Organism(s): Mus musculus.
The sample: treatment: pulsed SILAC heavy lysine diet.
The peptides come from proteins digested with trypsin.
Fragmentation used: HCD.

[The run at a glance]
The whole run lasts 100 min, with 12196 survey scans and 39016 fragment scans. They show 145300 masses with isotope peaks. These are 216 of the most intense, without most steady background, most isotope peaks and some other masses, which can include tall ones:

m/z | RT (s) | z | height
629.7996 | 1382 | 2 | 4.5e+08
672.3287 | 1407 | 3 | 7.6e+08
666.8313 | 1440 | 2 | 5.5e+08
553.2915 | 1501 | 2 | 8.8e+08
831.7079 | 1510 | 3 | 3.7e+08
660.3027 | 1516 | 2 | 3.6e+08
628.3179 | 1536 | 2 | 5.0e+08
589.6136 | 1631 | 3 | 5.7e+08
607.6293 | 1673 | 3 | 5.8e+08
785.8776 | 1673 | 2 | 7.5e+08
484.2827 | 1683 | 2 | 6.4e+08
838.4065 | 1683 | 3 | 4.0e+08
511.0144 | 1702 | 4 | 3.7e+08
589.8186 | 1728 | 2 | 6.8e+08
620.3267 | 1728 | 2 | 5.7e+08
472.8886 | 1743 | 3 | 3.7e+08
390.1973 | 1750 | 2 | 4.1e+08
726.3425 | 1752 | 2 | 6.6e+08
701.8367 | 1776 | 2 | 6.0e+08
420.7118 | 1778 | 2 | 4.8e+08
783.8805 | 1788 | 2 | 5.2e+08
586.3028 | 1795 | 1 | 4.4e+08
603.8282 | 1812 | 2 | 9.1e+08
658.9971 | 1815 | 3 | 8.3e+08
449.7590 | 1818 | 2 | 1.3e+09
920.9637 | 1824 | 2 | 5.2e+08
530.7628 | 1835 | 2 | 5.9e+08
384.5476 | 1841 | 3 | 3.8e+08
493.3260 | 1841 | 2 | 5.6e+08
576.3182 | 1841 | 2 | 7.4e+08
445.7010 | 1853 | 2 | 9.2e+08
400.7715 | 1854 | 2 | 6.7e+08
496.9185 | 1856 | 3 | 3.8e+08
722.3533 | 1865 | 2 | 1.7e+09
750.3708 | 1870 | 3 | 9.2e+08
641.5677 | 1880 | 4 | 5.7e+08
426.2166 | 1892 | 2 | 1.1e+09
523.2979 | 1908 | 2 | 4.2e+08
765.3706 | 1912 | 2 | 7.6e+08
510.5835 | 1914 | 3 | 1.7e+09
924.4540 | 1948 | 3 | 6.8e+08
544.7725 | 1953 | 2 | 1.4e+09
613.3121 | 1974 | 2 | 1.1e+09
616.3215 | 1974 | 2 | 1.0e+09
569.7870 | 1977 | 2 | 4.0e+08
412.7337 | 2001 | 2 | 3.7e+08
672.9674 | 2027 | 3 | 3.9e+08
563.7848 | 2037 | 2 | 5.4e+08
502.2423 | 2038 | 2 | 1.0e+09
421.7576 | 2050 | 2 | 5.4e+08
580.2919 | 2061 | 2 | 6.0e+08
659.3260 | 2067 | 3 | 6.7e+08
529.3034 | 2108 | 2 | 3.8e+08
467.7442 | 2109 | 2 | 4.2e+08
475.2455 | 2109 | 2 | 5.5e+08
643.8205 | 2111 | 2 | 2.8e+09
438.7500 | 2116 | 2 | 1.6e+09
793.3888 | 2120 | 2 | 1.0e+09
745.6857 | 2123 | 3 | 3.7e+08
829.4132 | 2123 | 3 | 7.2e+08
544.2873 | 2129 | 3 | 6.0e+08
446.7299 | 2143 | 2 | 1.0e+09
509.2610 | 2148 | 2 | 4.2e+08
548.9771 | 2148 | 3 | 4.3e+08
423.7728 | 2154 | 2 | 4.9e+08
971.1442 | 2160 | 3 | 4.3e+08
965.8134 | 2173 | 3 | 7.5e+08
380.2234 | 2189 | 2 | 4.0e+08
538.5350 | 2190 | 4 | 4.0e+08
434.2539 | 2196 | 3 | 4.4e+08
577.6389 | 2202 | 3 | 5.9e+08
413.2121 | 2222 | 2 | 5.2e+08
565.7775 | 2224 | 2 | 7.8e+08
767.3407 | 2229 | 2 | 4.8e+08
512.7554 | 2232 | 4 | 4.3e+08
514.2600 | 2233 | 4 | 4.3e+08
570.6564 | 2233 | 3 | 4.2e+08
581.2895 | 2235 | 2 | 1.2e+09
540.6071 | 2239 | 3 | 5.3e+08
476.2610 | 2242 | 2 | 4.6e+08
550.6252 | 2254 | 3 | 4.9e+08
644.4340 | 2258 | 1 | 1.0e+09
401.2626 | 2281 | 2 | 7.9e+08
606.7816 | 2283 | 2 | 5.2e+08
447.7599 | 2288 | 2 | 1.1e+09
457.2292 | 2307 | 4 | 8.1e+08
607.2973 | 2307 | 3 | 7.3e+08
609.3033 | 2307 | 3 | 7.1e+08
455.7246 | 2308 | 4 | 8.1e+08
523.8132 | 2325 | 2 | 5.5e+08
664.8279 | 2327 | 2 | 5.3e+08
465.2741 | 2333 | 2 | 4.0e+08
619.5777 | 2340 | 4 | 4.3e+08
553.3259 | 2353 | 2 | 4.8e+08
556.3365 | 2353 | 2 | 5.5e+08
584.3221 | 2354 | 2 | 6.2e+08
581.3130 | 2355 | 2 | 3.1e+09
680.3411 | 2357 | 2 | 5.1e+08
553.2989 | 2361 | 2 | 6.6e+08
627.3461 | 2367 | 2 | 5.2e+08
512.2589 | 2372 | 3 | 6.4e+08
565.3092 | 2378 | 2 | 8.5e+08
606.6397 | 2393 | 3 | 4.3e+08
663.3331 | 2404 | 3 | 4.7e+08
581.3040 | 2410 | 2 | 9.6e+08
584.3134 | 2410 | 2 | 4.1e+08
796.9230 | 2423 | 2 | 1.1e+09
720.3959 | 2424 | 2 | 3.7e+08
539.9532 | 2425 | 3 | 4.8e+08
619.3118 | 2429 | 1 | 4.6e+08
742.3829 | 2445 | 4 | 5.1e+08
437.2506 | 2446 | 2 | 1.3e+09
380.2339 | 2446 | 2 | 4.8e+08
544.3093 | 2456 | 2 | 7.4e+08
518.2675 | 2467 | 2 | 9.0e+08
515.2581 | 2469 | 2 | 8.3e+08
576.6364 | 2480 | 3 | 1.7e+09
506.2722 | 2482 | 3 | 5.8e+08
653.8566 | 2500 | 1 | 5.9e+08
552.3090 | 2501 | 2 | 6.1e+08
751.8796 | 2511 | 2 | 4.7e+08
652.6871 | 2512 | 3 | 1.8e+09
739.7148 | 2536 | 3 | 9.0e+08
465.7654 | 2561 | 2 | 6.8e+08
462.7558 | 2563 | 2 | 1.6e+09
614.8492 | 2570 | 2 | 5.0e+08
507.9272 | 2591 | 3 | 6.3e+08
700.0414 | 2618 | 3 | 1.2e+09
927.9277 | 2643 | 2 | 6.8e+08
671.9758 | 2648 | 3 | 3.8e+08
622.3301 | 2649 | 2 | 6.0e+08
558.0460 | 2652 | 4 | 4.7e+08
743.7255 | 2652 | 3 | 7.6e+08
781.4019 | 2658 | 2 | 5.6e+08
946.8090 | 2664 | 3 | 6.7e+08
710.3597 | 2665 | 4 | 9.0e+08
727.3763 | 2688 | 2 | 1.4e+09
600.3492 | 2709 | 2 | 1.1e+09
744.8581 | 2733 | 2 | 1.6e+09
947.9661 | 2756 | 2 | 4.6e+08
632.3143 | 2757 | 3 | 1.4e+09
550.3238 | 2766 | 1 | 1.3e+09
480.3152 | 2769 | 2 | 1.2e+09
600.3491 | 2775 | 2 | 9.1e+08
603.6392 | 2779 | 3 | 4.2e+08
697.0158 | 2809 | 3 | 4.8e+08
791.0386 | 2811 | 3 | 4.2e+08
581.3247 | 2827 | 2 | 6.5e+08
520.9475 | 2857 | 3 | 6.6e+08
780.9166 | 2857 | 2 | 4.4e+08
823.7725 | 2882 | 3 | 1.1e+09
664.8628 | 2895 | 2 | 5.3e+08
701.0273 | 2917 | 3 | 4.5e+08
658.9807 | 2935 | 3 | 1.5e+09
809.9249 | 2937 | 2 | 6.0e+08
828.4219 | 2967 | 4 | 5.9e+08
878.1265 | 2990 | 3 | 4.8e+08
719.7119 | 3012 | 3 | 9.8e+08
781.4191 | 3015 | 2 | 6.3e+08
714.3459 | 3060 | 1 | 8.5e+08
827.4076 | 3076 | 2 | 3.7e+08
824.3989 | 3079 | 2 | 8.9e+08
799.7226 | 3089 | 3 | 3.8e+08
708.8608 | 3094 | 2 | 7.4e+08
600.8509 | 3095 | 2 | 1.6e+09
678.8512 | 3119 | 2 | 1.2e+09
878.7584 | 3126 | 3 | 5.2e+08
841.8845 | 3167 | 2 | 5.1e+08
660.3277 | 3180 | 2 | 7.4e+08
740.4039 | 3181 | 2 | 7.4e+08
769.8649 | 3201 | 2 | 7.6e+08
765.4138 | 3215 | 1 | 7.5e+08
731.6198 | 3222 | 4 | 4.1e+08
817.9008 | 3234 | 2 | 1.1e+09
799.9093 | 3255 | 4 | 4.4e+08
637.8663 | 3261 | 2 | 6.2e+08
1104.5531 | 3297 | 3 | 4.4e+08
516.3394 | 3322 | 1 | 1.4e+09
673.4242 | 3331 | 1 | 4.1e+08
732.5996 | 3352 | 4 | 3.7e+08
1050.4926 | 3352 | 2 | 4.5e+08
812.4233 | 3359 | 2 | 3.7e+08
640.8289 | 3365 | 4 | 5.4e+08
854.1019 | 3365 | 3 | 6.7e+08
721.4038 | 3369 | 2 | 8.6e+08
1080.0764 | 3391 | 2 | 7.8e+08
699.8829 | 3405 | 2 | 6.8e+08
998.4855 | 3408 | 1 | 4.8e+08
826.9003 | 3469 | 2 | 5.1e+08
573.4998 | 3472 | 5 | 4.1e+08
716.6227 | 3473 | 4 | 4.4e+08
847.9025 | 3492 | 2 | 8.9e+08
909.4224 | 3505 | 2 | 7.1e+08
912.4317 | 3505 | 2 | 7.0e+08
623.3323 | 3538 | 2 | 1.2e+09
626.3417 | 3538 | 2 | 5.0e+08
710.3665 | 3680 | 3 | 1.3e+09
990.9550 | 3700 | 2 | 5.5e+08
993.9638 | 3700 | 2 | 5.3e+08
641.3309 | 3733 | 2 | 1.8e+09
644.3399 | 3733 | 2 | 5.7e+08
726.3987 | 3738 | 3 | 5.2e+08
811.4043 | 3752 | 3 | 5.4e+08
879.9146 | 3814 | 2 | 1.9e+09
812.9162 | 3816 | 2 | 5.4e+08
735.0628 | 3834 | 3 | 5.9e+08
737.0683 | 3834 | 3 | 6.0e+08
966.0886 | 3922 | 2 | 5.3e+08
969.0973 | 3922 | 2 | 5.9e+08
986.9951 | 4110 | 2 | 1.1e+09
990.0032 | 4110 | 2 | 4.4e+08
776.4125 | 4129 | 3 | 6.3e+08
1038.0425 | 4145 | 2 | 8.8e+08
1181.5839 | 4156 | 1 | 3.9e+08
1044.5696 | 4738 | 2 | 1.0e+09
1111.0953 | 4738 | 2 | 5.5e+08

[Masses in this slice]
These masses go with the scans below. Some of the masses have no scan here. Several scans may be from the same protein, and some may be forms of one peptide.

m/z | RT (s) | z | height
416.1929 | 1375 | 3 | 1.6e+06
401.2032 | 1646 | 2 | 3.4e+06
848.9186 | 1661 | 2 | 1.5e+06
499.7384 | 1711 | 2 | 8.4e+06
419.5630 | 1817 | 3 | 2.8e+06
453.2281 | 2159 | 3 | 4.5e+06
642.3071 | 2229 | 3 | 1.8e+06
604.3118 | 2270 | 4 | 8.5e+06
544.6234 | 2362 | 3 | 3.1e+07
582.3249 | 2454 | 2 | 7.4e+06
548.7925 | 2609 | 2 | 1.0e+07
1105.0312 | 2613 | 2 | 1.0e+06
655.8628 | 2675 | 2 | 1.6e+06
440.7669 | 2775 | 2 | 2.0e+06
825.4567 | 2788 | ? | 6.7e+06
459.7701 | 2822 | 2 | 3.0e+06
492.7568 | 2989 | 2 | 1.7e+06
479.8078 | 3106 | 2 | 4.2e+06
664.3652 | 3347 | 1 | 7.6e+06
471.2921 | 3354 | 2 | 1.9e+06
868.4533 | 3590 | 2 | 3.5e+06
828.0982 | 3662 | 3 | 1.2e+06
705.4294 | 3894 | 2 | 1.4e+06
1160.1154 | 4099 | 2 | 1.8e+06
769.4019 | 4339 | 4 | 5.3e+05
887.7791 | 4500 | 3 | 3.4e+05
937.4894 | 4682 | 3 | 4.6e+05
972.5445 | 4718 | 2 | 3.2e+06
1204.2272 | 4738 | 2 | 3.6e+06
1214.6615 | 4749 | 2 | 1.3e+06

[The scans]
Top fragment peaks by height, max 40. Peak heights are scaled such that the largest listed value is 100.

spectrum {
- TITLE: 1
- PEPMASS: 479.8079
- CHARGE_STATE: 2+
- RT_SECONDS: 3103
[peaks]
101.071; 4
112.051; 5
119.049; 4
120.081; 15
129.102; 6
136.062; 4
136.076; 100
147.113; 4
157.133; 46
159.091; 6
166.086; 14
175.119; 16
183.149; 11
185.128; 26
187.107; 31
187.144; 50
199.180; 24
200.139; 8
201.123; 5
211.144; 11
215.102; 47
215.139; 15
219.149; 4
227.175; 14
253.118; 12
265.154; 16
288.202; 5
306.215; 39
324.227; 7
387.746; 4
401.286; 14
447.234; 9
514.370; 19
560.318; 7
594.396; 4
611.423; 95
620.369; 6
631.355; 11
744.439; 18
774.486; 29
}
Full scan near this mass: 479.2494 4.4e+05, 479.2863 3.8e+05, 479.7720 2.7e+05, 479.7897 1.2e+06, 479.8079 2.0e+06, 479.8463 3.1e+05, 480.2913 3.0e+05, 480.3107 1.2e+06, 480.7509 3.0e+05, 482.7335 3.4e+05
Best candidate: ALYPLLIR
Posterior probability: 0.99
Protein: Ryanodine receptor 1 (Ryr1, E9PZQ0)
Fragment annotation:
136.076	Imm-Y
611.423	y5
157.133	a2
306.215	y5++
774.486	y6
185.128	b2
199.180	internal LL-CO
514.370	y4
175.119	y1
401.286	y3
227.175	internal LL
211.144	internal PL
183.149	internal PL-CO
324.227	internal PLL
288.202	y2
387.746	y6++
594.396	y5-NH3

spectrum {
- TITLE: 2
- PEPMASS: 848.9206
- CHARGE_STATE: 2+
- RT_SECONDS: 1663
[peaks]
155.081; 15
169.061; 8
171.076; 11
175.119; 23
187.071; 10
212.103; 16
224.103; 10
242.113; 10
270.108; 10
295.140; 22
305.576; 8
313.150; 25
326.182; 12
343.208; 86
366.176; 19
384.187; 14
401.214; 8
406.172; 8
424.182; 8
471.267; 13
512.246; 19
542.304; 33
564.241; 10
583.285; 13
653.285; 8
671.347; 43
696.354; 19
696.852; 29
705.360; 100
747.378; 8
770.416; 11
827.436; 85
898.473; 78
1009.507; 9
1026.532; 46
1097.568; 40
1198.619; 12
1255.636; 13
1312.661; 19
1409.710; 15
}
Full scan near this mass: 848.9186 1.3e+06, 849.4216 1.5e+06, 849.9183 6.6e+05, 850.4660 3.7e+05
Best candidate: EGTPGGTAQAGVEAQPAR
Posterior probability: 0.99
Protein: Ryanodine receptor 1 (Ryr1, E9PZQ0)
Fragment annotation:
705.360	y15++
343.208	y3
827.436	y8
898.473	y9
1026.532	y10
671.347	y6
1097.568	y11
542.304	y5
696.852	y15-NH3++
313.150	internal GTPG
175.119	y1
1312.661	y14
696.354	y15-H2O++
512.246	internal PGGTAQ
212.103	internal PGG
155.081	internal PG
1409.710	y15
384.187	internal PGGTA
1255.636	y13
471.267	y4
326.182	y3-NH3
1198.619	y12
770.416	y7
270.108	b3-H2O
187.071	b2
1009.507	y10-NH3
424.182	b5-H2O
653.285	b8-H2O
169.061	b2-H2O

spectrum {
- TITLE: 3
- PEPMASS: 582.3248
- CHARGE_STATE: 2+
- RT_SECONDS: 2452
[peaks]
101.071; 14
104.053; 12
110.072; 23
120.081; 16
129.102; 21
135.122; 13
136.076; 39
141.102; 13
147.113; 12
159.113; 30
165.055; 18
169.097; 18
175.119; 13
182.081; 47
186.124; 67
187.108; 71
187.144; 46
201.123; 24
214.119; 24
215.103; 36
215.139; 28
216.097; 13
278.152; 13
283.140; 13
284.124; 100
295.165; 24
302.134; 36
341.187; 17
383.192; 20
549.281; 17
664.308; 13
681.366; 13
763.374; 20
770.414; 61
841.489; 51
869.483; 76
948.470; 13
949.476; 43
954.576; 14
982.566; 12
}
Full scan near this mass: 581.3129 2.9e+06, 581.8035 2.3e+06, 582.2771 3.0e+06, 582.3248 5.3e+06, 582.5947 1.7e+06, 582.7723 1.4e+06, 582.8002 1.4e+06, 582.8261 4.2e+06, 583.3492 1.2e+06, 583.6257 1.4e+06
Best candidate: RVQEVSAVLY
Posterior probability: 0.65
Competing matches: something else (prob. 0.35)
Protein: Ryanodine receptor 1 (Ryr1, E9PZQ0), if the peptide is right
Fragment annotation:
869.483	b8
770.414	b7
841.489	a8
182.081	y1
136.076	Imm-Y
295.165	y2
341.187	b6-H2O++
101.071	Imm-Q
954.576	a9
681.366	b6-H2O
982.566	b9

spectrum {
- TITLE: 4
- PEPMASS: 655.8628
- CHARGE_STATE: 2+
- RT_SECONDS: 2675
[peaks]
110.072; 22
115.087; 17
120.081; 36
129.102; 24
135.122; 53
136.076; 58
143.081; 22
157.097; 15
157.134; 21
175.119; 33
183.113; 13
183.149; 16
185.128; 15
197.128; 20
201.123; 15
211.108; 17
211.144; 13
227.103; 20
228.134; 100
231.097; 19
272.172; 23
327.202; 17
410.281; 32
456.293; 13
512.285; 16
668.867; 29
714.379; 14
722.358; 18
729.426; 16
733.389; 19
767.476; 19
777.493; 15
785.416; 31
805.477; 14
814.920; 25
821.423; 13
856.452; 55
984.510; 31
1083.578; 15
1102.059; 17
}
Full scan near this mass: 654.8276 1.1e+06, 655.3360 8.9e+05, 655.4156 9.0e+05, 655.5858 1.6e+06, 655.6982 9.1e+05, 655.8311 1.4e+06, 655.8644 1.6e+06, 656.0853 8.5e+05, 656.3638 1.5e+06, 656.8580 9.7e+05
Best candidate: LNVQAAEEALPR
Posterior probability: 0.90
Protein: Glycerol-3-phosphate dehydrogenase, mitochondrial (Gpd2, Q64521)
Fragment annotation:
228.134	b2
856.452	y8
175.119	y1
984.510	y9
785.416	y7
272.172	y2
327.202	b3
211.108	b2-NH3
1083.578	y10
714.379	y6
456.293	y4

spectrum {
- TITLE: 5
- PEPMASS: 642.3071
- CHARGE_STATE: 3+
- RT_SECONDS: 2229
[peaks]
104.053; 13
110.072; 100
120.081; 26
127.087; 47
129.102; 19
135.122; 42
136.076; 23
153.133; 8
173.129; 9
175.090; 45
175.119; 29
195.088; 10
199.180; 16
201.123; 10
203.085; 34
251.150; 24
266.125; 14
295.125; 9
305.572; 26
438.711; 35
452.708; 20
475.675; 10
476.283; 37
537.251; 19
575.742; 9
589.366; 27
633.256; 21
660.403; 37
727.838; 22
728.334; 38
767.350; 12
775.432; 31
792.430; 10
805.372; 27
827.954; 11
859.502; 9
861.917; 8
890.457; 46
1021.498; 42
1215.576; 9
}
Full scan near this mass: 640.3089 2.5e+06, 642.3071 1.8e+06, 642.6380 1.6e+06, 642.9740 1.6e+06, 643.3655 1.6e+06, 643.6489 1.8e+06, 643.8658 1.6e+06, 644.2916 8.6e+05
Best candidate: AMLHQEGHMDDALSLTR
Posterior probability: 0.99
Protein: Ryanodine receptor 1 (Ryr1, E9PZQ0)
Fragment annotation:
110.072	Imm-H
890.457	y8
175.090	a2
1021.498	y9
728.334	y13-NH3++
660.403	y6
476.283	y4
203.085	b2
775.432	y7
175.119	y1
589.366	y5
805.372	y14++
251.150	internal LH
727.838	y13-H2O++
633.256	b11++
452.708	b8++
537.251	y14+++
266.125	internal HQ
104.053	Imm-M
767.350	b7
195.088	internal GH
201.123	internal LS
173.129	internal LS-CO
575.742	b10++
1215.576	y11
861.917	y15++

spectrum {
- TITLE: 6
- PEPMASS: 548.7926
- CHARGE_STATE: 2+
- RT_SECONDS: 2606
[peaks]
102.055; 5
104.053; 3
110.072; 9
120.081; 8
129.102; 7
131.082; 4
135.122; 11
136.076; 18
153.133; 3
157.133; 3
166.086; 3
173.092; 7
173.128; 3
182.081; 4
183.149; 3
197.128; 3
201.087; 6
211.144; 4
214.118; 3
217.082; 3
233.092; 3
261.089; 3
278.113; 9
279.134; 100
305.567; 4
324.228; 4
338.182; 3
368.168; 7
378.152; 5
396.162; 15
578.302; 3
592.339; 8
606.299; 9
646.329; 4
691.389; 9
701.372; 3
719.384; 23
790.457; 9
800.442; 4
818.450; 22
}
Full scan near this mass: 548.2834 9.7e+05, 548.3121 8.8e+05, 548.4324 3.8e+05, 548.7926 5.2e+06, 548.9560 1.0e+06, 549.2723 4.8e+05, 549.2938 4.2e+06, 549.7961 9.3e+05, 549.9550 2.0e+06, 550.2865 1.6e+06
Best candidate: GGGSHPLLVPY
Posterior probability: 0.99
Protein: Ryanodine receptor 1 (Ryr1, E9PZQ0) (or a close relative)
Fragment annotation:
279.134	y2
719.384	b8
818.450	b9
136.076	Imm-Y
396.162	b5
691.389	a8
790.457	a9
606.299	b7
110.072	Imm-H
368.168	a5
378.152	b5-H2O
211.144	internal PL
324.228	internal PLL
182.081	y1
800.442	b9-H2O
578.302	a7
197.128	internal VP
701.372	b8-H2O
183.149	internal PL-CO

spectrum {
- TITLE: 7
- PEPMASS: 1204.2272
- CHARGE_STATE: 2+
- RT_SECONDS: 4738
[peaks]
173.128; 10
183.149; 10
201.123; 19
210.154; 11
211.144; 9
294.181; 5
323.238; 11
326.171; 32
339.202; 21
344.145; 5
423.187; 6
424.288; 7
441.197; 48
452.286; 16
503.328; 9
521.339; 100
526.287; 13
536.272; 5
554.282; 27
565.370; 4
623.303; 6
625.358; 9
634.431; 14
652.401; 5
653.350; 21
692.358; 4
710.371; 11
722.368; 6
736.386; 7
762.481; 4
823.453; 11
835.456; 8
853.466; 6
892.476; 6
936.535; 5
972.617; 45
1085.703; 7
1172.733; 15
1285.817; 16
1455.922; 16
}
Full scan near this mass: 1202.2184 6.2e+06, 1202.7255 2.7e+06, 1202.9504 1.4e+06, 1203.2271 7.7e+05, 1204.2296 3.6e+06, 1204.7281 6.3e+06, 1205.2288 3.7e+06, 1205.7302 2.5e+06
Best candidate: SLVPLDDLVGIISLPLQIPTLGK[Label:13C(6)]
Posterior probability: 0.99
Protein: Ryanodine receptor 1 (Ryr1, E9PZQ0)
Fragment annotation:
521.339	y5
441.197	internal PLDD
972.617	y9
326.171	internal PLD
554.282	internal PLDDL
339.202	internal PLQ
653.350	internal PLDDLV
201.123	b2
1455.922	y14
1285.817	y12
452.286	internal LPLQ
1172.733	y11
323.238	y3
210.154	y2
173.128	a2
183.149	internal PL-CO
211.144	internal PL
503.328	y5-H2O
625.358	b6
835.456	b8-H2O
424.288	y4
1085.703	y10
853.466	b8
722.368	b7-H2O
344.145	internal LDD
762.481	y7

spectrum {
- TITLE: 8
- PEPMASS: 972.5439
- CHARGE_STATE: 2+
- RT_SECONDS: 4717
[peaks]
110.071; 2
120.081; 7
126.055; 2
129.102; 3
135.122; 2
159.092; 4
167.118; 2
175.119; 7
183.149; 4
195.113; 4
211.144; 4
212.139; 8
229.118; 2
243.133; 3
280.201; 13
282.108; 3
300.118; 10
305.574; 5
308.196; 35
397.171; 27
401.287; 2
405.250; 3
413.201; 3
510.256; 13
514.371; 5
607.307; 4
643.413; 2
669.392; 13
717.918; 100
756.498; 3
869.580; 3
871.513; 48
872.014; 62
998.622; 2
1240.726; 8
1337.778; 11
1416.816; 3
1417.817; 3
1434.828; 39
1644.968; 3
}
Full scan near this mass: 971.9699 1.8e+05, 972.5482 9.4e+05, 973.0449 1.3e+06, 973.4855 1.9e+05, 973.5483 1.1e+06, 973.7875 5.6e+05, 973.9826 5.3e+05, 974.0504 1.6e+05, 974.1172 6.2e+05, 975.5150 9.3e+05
Best candidate: SDPPLPPGGQELLELLLR
Posterior probability: 0.99
Protein: G-protein-signaling modulator 3 (Gpsm3, Q3U1Z5)
Fragment annotation:
717.918	y13++
872.014	y16++ isotope
871.513	y16++
1434.828	y13
308.196	internal PPL
397.171	b4
669.392	y12++
510.256	b5
1337.778	y12
300.118	b3
1240.726	y11
175.119	y1
514.371	y4
195.113	internal PP
211.144	internal PL
607.307	b6
183.149	internal PL-CO
869.580	y7
405.250	internal PPLP
243.133	internal EL
756.498	y6
1417.817	y13-H2O isotope
1644.968	y15
1416.816	y13-H2O
282.108	b3-H2O
167.118	internal PP-CO
643.413	y5
998.622	y8
401.287	y3

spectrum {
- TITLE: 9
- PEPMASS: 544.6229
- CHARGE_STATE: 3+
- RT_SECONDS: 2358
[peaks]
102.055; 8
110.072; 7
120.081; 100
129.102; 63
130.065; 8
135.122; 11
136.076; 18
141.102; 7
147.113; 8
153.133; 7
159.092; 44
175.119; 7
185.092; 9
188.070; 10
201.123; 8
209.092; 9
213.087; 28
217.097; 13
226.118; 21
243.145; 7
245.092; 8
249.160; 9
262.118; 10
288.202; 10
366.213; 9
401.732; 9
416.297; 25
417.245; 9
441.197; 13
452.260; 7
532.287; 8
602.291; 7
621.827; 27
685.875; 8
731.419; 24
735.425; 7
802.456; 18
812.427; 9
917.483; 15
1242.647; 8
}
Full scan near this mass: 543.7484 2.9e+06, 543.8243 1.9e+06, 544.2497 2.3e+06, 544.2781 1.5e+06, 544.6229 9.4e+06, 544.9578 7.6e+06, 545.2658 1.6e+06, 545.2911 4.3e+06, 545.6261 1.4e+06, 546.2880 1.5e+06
Best candidate: FNKPDIDAWELRK
Posterior probability: 0.99
Protein: Cytochrome c oxidase subunit 5A, mitochondrial (Cox5a, P12787)
Fragment annotation:
120.081	Imm-F
129.102	y1-H2O
159.092	Imm-W
213.087	internal PD
621.827	y10++
416.297	y3
731.419	y5
802.456	y6
917.483	y7
441.197	internal PDID
262.118	b2
185.092	internal PD-CO
366.213	y5++
401.732	y6++
245.092	b2-NH3
1242.647	y10
102.055	Imm-E
147.113	y1
685.875	y11++
602.291	b5
243.145	internal NK

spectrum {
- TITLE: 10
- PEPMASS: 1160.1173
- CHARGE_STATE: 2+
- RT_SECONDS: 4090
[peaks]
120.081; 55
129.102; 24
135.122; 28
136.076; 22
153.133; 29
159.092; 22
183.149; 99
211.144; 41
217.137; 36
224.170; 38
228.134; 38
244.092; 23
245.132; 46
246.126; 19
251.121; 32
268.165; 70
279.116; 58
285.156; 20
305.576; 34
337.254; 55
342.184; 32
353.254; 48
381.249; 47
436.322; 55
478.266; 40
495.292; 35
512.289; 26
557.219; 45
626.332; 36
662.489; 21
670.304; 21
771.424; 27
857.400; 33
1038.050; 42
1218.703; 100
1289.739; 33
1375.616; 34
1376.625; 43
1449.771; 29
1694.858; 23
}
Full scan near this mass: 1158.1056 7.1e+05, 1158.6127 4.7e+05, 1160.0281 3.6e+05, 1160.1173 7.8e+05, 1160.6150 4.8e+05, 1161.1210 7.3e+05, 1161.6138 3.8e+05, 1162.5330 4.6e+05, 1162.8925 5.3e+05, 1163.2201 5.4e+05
Best candidate: MLPIGLNMC[Carbamidomethyl]APTDQDLIVLAK[Label:13C(6)]
Posterior probability: 0.99
Protein: Ryanodine receptor 1 (Ryr1, E9PZQ0)
Fragment annotation:
1218.703	y11
268.165	internal PIG
337.254	y3
436.322	y4
381.249	internal LPIG
245.132	b2
557.219	internal PTDQD
1038.050	y19++
224.170	y2
217.137	a2
626.332	internal PIGLNM
495.292	internal PIGLN
1289.739	y12
342.184	b3
153.133	y1
1449.771	y13
135.122	y1-H2O
512.289	b5
1694.858	y15
670.304	internal PTDQDL
662.489	y6
285.156	internal GLN

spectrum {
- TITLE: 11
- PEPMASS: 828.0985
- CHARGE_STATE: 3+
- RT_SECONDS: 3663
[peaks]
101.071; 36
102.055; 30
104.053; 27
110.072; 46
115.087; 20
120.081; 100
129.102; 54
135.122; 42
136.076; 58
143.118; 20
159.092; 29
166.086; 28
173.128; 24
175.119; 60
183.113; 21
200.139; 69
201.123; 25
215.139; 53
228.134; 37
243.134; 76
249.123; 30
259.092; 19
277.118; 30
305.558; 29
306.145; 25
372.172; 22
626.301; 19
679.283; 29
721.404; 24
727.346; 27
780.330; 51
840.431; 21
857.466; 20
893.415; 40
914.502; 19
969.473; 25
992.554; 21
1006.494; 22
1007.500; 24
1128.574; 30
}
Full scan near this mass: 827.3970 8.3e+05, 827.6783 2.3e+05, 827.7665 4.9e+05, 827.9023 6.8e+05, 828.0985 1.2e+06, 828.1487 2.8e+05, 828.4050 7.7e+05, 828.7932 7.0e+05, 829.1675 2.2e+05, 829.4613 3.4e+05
Best candidate: ERIAELLGMDLASLEITAHNER selected as M+1
Posterior probability: 0.90
Protein: Ryanodine receptor 1 (Ryr1, E9PZQ0)
Fragment annotation:
175.119	y1
110.072	Imm-H
1128.574	b10
102.055	a1
104.053	Imm-M
727.346	y6
969.473	y8
840.431	y7
626.301	y5

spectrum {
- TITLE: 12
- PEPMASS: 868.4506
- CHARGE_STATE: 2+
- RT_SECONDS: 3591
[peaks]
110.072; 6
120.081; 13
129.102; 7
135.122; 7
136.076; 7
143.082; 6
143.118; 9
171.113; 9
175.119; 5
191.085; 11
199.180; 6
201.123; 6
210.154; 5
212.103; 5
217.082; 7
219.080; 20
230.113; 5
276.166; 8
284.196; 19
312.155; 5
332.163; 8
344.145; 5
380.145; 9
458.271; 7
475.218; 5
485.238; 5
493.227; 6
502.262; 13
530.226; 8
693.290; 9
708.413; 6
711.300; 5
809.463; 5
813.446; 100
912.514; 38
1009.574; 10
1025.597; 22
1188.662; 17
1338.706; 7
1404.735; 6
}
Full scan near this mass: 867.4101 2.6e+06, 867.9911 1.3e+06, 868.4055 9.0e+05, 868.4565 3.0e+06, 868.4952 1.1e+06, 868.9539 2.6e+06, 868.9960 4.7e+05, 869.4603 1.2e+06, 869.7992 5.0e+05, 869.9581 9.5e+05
Best candidate: SMLSEYIVPLTPETR
Posterior probability: 0.99
Protein: Ryanodine receptor 1 (Ryr1, E9PZQ0)
Fragment annotation:
813.446	y7
912.514	y8
1025.597	y9
219.080	b2
1188.662	y10
502.262	y4
191.085	a2
380.145	internal SEY
693.290	b6-H2O
276.166	y2
332.163	b3
530.226	b5-H2O
217.082	internal SE
136.076	Imm-Y
201.123	internal LS
1404.735	y12
493.227	internal LSEY
711.300	b6
175.119	y1
485.238	y4-NH3

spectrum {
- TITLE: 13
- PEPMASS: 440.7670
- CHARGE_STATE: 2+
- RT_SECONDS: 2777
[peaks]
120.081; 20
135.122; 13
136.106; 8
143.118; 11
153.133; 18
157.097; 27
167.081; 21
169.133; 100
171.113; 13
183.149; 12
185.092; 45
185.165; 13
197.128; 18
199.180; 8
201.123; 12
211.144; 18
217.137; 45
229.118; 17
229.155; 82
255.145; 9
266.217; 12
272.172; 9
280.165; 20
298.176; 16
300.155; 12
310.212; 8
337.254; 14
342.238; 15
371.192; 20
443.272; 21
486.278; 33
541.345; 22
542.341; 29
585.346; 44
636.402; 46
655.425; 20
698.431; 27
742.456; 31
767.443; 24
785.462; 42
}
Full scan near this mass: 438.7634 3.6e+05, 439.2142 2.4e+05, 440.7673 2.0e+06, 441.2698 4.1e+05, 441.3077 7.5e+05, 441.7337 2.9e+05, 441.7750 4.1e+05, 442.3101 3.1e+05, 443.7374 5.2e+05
Best candidate: LMGLEALK[Label:13C(6)]
Posterior probability: 0.99
Protein: T-complex protein 1 subunit epsilon (Cct5, P80316)
Fragment annotation:
636.402	y6
217.137	a2
767.443	y7
153.133	y1
337.254	y3
135.122	y1-H2O
266.217	y2
136.106	y1-NH3

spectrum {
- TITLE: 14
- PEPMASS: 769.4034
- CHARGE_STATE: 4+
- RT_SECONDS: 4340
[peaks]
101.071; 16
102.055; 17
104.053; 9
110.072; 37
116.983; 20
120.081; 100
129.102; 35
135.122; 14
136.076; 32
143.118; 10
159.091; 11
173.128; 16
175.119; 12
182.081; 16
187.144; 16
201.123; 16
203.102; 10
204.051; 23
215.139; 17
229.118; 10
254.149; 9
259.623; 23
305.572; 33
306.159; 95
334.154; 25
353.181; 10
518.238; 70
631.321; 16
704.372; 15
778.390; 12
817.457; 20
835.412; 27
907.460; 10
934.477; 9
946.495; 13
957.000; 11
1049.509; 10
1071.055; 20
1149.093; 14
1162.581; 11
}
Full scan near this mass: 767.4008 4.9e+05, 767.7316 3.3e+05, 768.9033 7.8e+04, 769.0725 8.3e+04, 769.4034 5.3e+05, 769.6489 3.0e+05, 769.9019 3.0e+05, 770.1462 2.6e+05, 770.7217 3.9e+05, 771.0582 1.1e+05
Best candidate: LDRVYGIENQDFLLHVLDVGFLPDMR
Posterior probability: 0.99
Protein: Ryanodine receptor 1 (Ryr1, E9PZQ0)
Fragment annotation:
120.081	Imm-F
306.159	y2
518.238	y4
110.072	Imm-H
136.076	Imm-Y
835.412	y7
259.623	y4++
1071.055	b18++
817.457	b7
102.055	Imm-E
631.321	y5
201.123	a2
101.071	Imm-Q
704.372	b6
1149.093	b20++
946.495	b8
175.119	y1
778.390	y6
957.000	b16++
1162.581	y10
907.460	b15++
1049.509	y9
229.118	b2
104.053	Imm-M
934.477	y8

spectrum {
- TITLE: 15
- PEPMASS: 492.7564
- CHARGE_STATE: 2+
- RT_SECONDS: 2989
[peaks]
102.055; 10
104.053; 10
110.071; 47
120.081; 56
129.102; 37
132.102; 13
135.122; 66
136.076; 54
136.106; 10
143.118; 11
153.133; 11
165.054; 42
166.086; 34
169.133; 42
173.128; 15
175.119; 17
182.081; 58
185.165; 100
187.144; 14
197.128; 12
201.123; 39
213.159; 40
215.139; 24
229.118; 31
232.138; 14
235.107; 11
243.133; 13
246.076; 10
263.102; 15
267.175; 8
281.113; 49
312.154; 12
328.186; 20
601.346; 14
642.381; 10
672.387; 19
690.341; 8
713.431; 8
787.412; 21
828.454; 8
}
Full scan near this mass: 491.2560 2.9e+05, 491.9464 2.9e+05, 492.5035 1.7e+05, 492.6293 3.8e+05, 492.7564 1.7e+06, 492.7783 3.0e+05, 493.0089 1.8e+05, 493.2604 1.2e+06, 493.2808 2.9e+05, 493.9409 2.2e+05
Best candidate: KLEFDGLY
Posterior probability: 0.65
Competing matches: something else (prob. 0.35)
Protein: Ryanodine receptor 1 (Ryr1, E9PZQ0) (or a close relative), if the peptide is right
Fragment annotation:
182.081	y1
120.081	Imm-F
136.076	Imm-Y
102.055	Imm-E
690.341	b6

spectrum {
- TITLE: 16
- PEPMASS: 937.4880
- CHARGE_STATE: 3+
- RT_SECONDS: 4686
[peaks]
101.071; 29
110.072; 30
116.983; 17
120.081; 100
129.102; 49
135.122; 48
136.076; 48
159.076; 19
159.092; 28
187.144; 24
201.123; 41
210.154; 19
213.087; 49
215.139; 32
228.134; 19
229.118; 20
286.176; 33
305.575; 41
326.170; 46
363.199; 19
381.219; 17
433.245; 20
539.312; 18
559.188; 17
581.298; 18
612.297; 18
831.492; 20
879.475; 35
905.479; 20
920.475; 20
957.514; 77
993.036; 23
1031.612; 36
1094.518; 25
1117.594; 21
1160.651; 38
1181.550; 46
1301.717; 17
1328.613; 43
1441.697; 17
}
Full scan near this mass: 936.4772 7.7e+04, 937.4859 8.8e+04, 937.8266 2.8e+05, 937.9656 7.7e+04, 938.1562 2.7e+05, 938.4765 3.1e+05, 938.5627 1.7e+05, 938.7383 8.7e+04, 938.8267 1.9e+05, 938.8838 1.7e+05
Best candidate: GDIPDLSQAPSSLLDALEQHLASLEGK[Label:13C(6)]
Posterior probability: 0.60
Competing matches: something else (prob. 0.40)
Protein: Phosphatidylinositol-binding clathrin assembly protein (Picalm, Q7M6Y3), if the peptide is right
Fragment annotation:
957.514	y18++
135.122	y1-H2O
110.072	Imm-H
101.071	Imm-Q
993.036	y19++
1117.594	y10
210.154	y2
539.312	y5
1301.717	y12

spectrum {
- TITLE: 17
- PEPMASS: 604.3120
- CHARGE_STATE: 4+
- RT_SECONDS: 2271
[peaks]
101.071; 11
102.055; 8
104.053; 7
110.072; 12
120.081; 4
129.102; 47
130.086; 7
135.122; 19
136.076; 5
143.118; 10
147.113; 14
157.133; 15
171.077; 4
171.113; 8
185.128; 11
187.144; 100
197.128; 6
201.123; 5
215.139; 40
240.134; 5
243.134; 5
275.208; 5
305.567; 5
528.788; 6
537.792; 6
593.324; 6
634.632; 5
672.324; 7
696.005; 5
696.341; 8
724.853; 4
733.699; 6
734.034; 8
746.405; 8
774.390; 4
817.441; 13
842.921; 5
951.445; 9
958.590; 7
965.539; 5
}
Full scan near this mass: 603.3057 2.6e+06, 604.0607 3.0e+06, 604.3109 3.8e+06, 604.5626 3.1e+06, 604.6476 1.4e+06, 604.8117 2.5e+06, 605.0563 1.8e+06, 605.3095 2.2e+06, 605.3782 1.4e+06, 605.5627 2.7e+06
Best candidate: TLLALGC[Carbamidomethyl]HVGMADEKAEDNLKK selected as M+1
Posterior probability: 0.99
Protein: Ryanodine receptor 1 (Ryr1, E9PZQ0)
Fragment annotation:
187.144	a2
129.102	y1-H2O
215.139	b2
157.133	internal LA-CO
147.113	y1
817.441	y7
110.072	Imm-H
185.128	internal LA
143.118	internal LG-CO
951.445	y17++
734.034	y20+++ isotope
696.341	y12++
171.113	internal LG
746.405	y6
102.055	Imm-E
104.053	Imm-M
130.086	y1-NH3
672.324	y18+++
528.788	y9-H2O++
537.792	y9++
197.128	b2-H2O
733.699	y20+++
696.005	y19+++
275.208	y2
634.632	y17+++
842.921	y15++
724.853	y13++
774.390	y14++

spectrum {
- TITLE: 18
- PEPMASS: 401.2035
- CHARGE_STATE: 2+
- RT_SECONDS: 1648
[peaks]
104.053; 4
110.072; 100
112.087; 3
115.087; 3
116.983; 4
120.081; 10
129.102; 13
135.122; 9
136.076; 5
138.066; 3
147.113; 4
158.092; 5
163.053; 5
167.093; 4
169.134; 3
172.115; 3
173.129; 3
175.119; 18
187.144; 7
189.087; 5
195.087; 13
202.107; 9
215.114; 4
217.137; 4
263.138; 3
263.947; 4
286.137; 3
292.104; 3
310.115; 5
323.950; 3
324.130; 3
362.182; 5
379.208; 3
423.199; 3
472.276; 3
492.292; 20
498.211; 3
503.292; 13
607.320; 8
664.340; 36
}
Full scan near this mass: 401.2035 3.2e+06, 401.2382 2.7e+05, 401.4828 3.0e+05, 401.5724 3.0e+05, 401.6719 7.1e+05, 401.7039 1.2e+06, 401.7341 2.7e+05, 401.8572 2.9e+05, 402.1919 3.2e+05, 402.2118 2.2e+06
Best candidate: HGDIFGR
Posterior probability: 0.99
Protein: Ryanodine receptor 1 (Ryr1, E9PZQ0)
Fragment annotation:
110.072	Imm-H
664.340	y6
492.292	y4
175.119	y1
195.087	b2
120.081	Imm-F
607.320	y5
158.092	y1-NH3
310.115	b3
362.182	y3-NH3
167.093	a2
215.114	y2-NH3
379.208	y3
286.137	internal GDI
292.104	b3-H2O
112.087	Imm-R-NH3
423.199	b4

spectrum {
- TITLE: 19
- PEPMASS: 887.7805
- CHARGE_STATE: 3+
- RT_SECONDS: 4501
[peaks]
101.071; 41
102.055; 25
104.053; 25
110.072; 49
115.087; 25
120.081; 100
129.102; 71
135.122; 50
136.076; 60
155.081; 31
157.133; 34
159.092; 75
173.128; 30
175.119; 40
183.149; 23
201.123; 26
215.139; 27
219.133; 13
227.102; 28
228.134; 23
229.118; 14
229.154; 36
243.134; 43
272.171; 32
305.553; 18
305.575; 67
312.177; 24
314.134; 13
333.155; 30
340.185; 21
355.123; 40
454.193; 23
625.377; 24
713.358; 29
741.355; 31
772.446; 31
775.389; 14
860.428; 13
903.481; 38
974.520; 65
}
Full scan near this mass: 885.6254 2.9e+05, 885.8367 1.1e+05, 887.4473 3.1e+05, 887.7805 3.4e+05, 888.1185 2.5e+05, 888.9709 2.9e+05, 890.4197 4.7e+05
Best candidate: WAQEDFVQ[Deamidated]SPELVRAMFSLLHR selected as M+1
Posterior probability: 0.35
Competing matches: WAQ[Deamidated]EDFVQSPELVRAMFSLLHR selected as M+1 (prob. 0.30); WAQEDFVQSPELVRAMFSLLHR selected as M+2 (prob. 0.10); something else (prob. 0.25)
The 1 Da shift has two readings: isotope or deamidation.
Protein: Ryanodine receptor 1 (Ryr1, E9PZQ0), if the peptide is right
Fragment annotation (best match):
120.081	Imm-F
159.092	Imm-W
974.520	y8
110.072	Imm-H
101.071	Imm-Q
175.119	y1
903.481	y7
772.446	y6
104.053	Imm-M
102.055	Imm-E
625.377	y5
312.177	y2
340.185	internal PEL
314.134	internal Q[Deamidated]SP

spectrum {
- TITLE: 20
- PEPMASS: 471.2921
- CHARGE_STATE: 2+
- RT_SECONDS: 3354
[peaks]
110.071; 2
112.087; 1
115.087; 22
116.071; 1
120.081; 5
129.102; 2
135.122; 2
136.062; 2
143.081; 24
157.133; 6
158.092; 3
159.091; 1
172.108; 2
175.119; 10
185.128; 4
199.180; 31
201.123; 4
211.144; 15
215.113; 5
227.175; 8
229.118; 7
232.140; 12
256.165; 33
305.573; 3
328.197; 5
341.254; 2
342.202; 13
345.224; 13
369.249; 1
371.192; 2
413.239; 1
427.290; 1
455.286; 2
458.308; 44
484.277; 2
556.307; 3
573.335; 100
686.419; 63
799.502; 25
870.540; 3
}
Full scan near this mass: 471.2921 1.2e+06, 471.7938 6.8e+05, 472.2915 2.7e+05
Best candidate: AALIDLLGR
Posterior probability: 0.99
Protein: Ryanodine receptor 1 (Ryr1, E9PZQ0) (or a close relative)
Fragment annotation:
573.335	y5
686.419	y6
458.308	y4
256.165	b3
199.180	internal LI-CO
799.502	y7
143.081	b2
115.087	a2
342.202	internal LID
345.224	y3
232.140	y2
175.119	y1
227.175	internal LI
229.118	internal ID
157.133	internal AL-CO
328.197	y3-NH3
215.113	y2-NH3
185.128	internal AL
201.123	internal ID-CO
158.092	y1-NH3
870.540	y8
556.307	y5-NH3
341.254	a4
484.277	b5
455.286	internal LIDL
413.239	internal ALID
112.087	Imm-R-NH3
369.249	b4

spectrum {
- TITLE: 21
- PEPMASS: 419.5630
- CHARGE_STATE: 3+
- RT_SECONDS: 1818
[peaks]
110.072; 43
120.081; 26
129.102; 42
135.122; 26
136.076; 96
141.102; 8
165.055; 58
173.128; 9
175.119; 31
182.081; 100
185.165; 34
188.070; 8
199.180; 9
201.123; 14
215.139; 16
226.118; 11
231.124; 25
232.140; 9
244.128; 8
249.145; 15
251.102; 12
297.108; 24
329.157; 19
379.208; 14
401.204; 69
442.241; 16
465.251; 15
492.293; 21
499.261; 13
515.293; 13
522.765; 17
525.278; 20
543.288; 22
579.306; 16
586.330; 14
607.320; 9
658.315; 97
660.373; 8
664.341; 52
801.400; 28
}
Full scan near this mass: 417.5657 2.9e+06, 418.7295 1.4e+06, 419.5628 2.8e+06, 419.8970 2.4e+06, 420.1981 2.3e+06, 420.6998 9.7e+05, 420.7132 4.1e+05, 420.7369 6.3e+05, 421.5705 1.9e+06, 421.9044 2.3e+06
Compared with scan 18, the neutral mass is about 455.27 Da heavier. Shared peaks include scan 18's y1, y3, y4, y5 and y6.
Best candidate: VLDKHGDIFGR
Posterior probability: 0.99
Protein: Ryanodine receptor 1 (Ryr1, E9PZQ0)
Fragment annotation:
401.204	y7++
664.341	y6
110.072	Imm-H
185.165	a2
175.119	y1
801.400	y7
120.081	Imm-F
492.293	y4
522.765	y9++
579.306	y10++
465.251	y8++
379.208	y3
232.140	y2
607.320	y5

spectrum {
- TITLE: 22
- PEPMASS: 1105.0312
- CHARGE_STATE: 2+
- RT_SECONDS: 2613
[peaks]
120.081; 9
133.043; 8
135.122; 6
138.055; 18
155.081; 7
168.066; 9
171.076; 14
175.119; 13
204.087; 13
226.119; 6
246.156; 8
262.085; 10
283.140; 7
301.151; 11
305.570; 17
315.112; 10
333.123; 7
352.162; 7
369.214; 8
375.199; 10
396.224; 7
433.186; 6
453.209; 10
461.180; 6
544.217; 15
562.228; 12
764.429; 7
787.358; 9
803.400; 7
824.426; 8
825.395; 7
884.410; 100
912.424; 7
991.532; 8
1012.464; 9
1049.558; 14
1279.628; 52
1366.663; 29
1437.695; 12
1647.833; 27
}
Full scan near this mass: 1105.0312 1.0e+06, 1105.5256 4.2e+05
Best candidate: C[Carbamidomethyl]TAGATPLASPGLQPPAEDEAR
Posterior probability: 0.99
Protein: Ryanodine receptor 1 (Ryr1, E9PZQ0)
Fragment annotation:
884.410	y8
1279.628	y12
1366.663	y13
1647.833	y16
544.217	b6-H2O
175.119	y1
1437.695	y14
562.228	b6
301.151	internal TAGA
262.085	b2
375.199	y3
315.112	b3-H2O
787.358	y7
1012.464	y9
246.156	y2
369.214	internal PLAS
133.043	a1
824.426	y16++
912.424	b10-H2O
155.081	internal PG
396.224	internal PGLQ
825.395	b9-H2O
333.123	b3
433.186	a5
461.180	b5
226.119	internal QP

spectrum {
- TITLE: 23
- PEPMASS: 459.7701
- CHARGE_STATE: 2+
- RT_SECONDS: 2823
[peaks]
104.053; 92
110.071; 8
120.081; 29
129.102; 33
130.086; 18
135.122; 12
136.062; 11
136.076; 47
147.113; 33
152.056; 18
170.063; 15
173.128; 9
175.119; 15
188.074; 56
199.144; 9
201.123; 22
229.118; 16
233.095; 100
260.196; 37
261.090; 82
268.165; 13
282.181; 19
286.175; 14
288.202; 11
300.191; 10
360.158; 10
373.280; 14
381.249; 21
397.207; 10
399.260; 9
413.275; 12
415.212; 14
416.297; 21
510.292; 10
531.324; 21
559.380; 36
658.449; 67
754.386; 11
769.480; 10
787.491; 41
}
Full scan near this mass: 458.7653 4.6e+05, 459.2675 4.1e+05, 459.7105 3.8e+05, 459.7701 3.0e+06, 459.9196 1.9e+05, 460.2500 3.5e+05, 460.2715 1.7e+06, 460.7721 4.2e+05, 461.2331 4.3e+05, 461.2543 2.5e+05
Best candidate: MEVVSLLK
Posterior probability: 0.99
Protein: Glycerol-3-phosphate dehydrogenase, mitochondrial (Gpd2, Q64521)
Fragment annotation:
233.095	a2
104.053	Imm-M
261.090	b2
658.449	y6
787.491	y7
260.196	y2
559.380	y5
147.113	y1
129.102	y1-H2O
201.123	internal SL
282.181	internal VSL-H2O
130.086	y1-NH3
229.118	internal EV
373.280	y3
286.175	internal VVS
268.165	internal VVS-H2O
413.275	internal VSLL
300.191	internal VSL
360.158	b3
769.480	y7-H2O
399.260	internal VVSL
199.144	internal VV
173.128	internal SL-CO

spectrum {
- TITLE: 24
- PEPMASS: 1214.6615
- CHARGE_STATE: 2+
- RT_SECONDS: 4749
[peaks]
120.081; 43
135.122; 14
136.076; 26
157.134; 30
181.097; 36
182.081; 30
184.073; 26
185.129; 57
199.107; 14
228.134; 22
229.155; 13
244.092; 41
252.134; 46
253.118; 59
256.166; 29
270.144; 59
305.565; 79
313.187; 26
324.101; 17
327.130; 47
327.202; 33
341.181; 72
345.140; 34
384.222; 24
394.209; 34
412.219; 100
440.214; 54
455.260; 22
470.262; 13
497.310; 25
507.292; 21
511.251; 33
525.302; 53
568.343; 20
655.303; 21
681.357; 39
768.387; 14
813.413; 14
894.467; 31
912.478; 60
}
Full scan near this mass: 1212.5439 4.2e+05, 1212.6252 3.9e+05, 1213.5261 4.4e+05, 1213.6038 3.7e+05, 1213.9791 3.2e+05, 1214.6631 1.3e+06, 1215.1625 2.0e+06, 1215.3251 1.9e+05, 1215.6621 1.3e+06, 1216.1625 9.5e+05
Best candidate: unidentified

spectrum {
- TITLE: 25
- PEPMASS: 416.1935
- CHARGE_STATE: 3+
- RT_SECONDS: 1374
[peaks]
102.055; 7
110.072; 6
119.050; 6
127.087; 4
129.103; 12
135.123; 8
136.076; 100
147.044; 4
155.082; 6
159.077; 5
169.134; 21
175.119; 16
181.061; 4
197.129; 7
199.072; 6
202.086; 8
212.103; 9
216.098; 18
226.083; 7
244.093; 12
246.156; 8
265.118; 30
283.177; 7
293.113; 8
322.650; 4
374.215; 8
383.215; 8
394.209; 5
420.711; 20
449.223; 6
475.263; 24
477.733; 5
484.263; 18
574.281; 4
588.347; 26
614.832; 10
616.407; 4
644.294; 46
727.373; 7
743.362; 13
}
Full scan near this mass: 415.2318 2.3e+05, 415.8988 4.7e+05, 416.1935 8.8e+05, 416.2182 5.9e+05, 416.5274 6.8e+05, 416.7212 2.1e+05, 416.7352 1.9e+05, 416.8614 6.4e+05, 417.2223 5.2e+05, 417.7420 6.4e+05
Best candidate: YEGGPVC[Carbamidomethyl]THAR
Posterior probability: 0.99
Protein: Ryanodine receptor 1 (Ryr1, E9PZQ0)
Fragment annotation:
136.076	Imm-Y
644.294	y5
265.118	a2
169.134	internal PV-CO
420.711	y7++
484.263	y4
175.119	y1
743.362	y6
244.093	internal EGG
212.103	internal GGP
383.215	y3
246.156	y2
293.113	b2
102.055	Imm-E
226.083	internal EGG-H2O
197.129	internal PV
155.082	internal GP
110.072	Imm-H
449.223	y8++
477.733	y9++
127.087	internal GP-CO
322.650	y5++

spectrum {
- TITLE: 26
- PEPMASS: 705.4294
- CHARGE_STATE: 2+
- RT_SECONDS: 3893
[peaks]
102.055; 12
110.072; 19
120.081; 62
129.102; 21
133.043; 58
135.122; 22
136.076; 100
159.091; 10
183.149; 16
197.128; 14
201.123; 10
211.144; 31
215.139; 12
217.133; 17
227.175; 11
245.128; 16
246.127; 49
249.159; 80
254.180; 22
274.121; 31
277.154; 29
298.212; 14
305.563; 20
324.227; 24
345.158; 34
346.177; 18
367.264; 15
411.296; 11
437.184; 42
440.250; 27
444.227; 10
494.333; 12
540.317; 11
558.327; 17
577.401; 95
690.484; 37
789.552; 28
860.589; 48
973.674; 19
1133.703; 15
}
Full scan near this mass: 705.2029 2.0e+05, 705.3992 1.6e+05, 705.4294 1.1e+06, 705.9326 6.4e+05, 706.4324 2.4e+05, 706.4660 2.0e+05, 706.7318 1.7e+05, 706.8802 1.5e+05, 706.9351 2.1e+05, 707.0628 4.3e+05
Best candidate: YLC[Carbamidomethyl]LAVLPLITK[Label:13C(6)]
Posterior probability: 0.99
Protein: Ryanodine receptor 1 (Ryr1, E9PZQ0)
Fragment annotation:
136.076	Imm-Y
577.401	y5
249.159	a2
133.043	Imm-C(cam)
246.127	internal LC[Carbamidomethyl]-CO
860.589	y8
437.184	b3
690.484	y6
345.158	internal C[Carbamidomethyl]LA
274.121	internal LC[Carbamidomethyl]
211.144	internal LP
277.154	b2
789.552	y7
324.227	internal LPL
254.180	y2
135.122	y1-H2O
973.674	y9
183.149	internal LP-CO
367.264	y3
1133.703	y10
197.128	internal IT-H2O
215.139	internal IT
227.175	internal LI
444.227	internal C[Carbamidomethyl]LAV

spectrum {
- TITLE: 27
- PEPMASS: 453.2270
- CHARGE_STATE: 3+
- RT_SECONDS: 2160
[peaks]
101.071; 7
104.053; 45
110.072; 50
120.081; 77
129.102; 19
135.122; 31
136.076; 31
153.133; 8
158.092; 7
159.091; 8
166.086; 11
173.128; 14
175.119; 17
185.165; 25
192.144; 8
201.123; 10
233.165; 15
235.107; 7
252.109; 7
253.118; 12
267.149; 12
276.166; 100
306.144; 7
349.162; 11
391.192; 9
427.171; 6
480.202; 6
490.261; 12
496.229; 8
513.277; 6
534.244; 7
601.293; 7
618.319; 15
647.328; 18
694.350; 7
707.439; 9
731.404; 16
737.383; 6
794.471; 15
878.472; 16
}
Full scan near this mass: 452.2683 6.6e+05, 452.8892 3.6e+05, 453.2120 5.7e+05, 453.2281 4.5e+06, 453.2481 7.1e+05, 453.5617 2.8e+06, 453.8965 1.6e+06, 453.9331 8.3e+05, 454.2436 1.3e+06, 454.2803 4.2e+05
Best candidate: MPNHFLQVDTR
Posterior probability: 0.99
Protein: Ryanodine receptor 1 (Ryr1, E9PZQ0)
Fragment annotation:
276.166	y2
120.081	Imm-F
110.072	Imm-H
104.053	Imm-M
175.119	y1
878.472	y7
731.404	y6
618.319	y5
490.261	y4
349.162	internal PNH
391.192	y3
496.229	internal PNHF
252.109	internal NH
101.071	Imm-Q
158.092	y1-NH3
601.293	y5-NH3
480.202	b4

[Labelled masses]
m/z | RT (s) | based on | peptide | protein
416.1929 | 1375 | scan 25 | YEGGPVC[Carbamidomethyl]THAR | Ryr1
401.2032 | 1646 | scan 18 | HGDIFGR | Ryr1
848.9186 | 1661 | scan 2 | EGTPGGTAQAGVEAQPAR | Ryr1
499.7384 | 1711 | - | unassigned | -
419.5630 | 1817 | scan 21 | VLDKHGDIFGR | Ryr1
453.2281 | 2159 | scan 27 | MPNHFLQVDTR | Ryr1
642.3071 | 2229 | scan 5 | AMLHQEGHMDDALSLTR | Ryr1
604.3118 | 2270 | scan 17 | TLLALGC[Carbamidomethyl]HVGMADEKAEDNLKK selected as M+1 | Ryr1
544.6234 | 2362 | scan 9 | FNKPDIDAWELRK | Cox5a
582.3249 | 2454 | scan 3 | RVQEVSAVLY (uncertain) | Ryr1, if the peptide is right
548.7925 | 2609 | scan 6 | GGGSHPLLVPY | Ryr1 (or a close relative)
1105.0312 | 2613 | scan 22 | C[Carbamidomethyl]TAGATPLASPGLQPPAEDEAR | Ryr1
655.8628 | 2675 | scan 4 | LNVQAAEEALPR | Gpd2
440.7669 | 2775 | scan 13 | LMGLEALK[Label:13C(6)] | Cct5
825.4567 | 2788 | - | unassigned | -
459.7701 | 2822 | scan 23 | MEVVSLLK | Gpd2
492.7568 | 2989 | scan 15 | KLEFDGLY (uncertain) | Ryr1 (or a close relative), if the peptide is right
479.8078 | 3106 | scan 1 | ALYPLLIR | Ryr1
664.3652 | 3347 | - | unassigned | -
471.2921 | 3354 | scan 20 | AALIDLLGR | Ryr1 (or a close relative)
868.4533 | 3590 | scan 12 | SMLSEYIVPLTPETR | Ryr1
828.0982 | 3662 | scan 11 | ERIAELLGMDLASLEITAHNER selected as M+1 | Ryr1
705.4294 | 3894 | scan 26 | YLC[Carbamidomethyl]LAVLPLITK[Label:13C(6)] | Ryr1
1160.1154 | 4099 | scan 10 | MLPIGLNMC[Carbamidomethyl]APTDQDLIVLAK[Label:13C(6)] | Ryr1
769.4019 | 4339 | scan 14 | LDRVYGIENQDFLLHVLDVGFLPDMR | Ryr1
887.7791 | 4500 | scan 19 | WAQEDFVQ[Deamidated]SPELVRAMFSLLHR selected as M+1 (only a guess) | Ryr1, if the peptide is right
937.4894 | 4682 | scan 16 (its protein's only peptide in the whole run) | GDIPDLSQAPSSLLDALEQHLASLEGK[Label:13C(6)] (uncertain) | Picalm, if the peptide is right (rests on one peptide)
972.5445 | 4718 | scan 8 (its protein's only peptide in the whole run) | SDPPLPPGGQELLELLLR | Gpsm3 (rests on one peptide)
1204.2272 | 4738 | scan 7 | SLVPLDDLVGIISLPLQIPTLGK[Label:13C(6)] | Ryr1
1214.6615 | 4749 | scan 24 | unassigned | -

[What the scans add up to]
- Scans 1, 2, 5, 6, 7, 10, 11, 12, 14, 17, 18, 20, 21, 22, 25, 26 and 27: 17 peptides of Ryanodine receptor 1 (Ryr1, E9PZQ0). These scans cover residues 248-258, 377-393, 932-953, 1304-1325, 1356-1373, 1609-1619, 1730-1744, 2428-2436, 2460-2482, 2507-2532, 2554-2565, 2899-2909, 3408-3415, 3518-3538 and 4722-4754 of its 5035 residues. 2 of the peptides could also come from a close relative. Scans 3, 15 and 19 may belong here too.
- Scans 4 and 23: 2 peptides of Glycerol-3-phosphate dehydrogenase, mitochondrial (Gpd2, Q64521). These scans cover residues 247-254 and 561-572 of its 727 residues.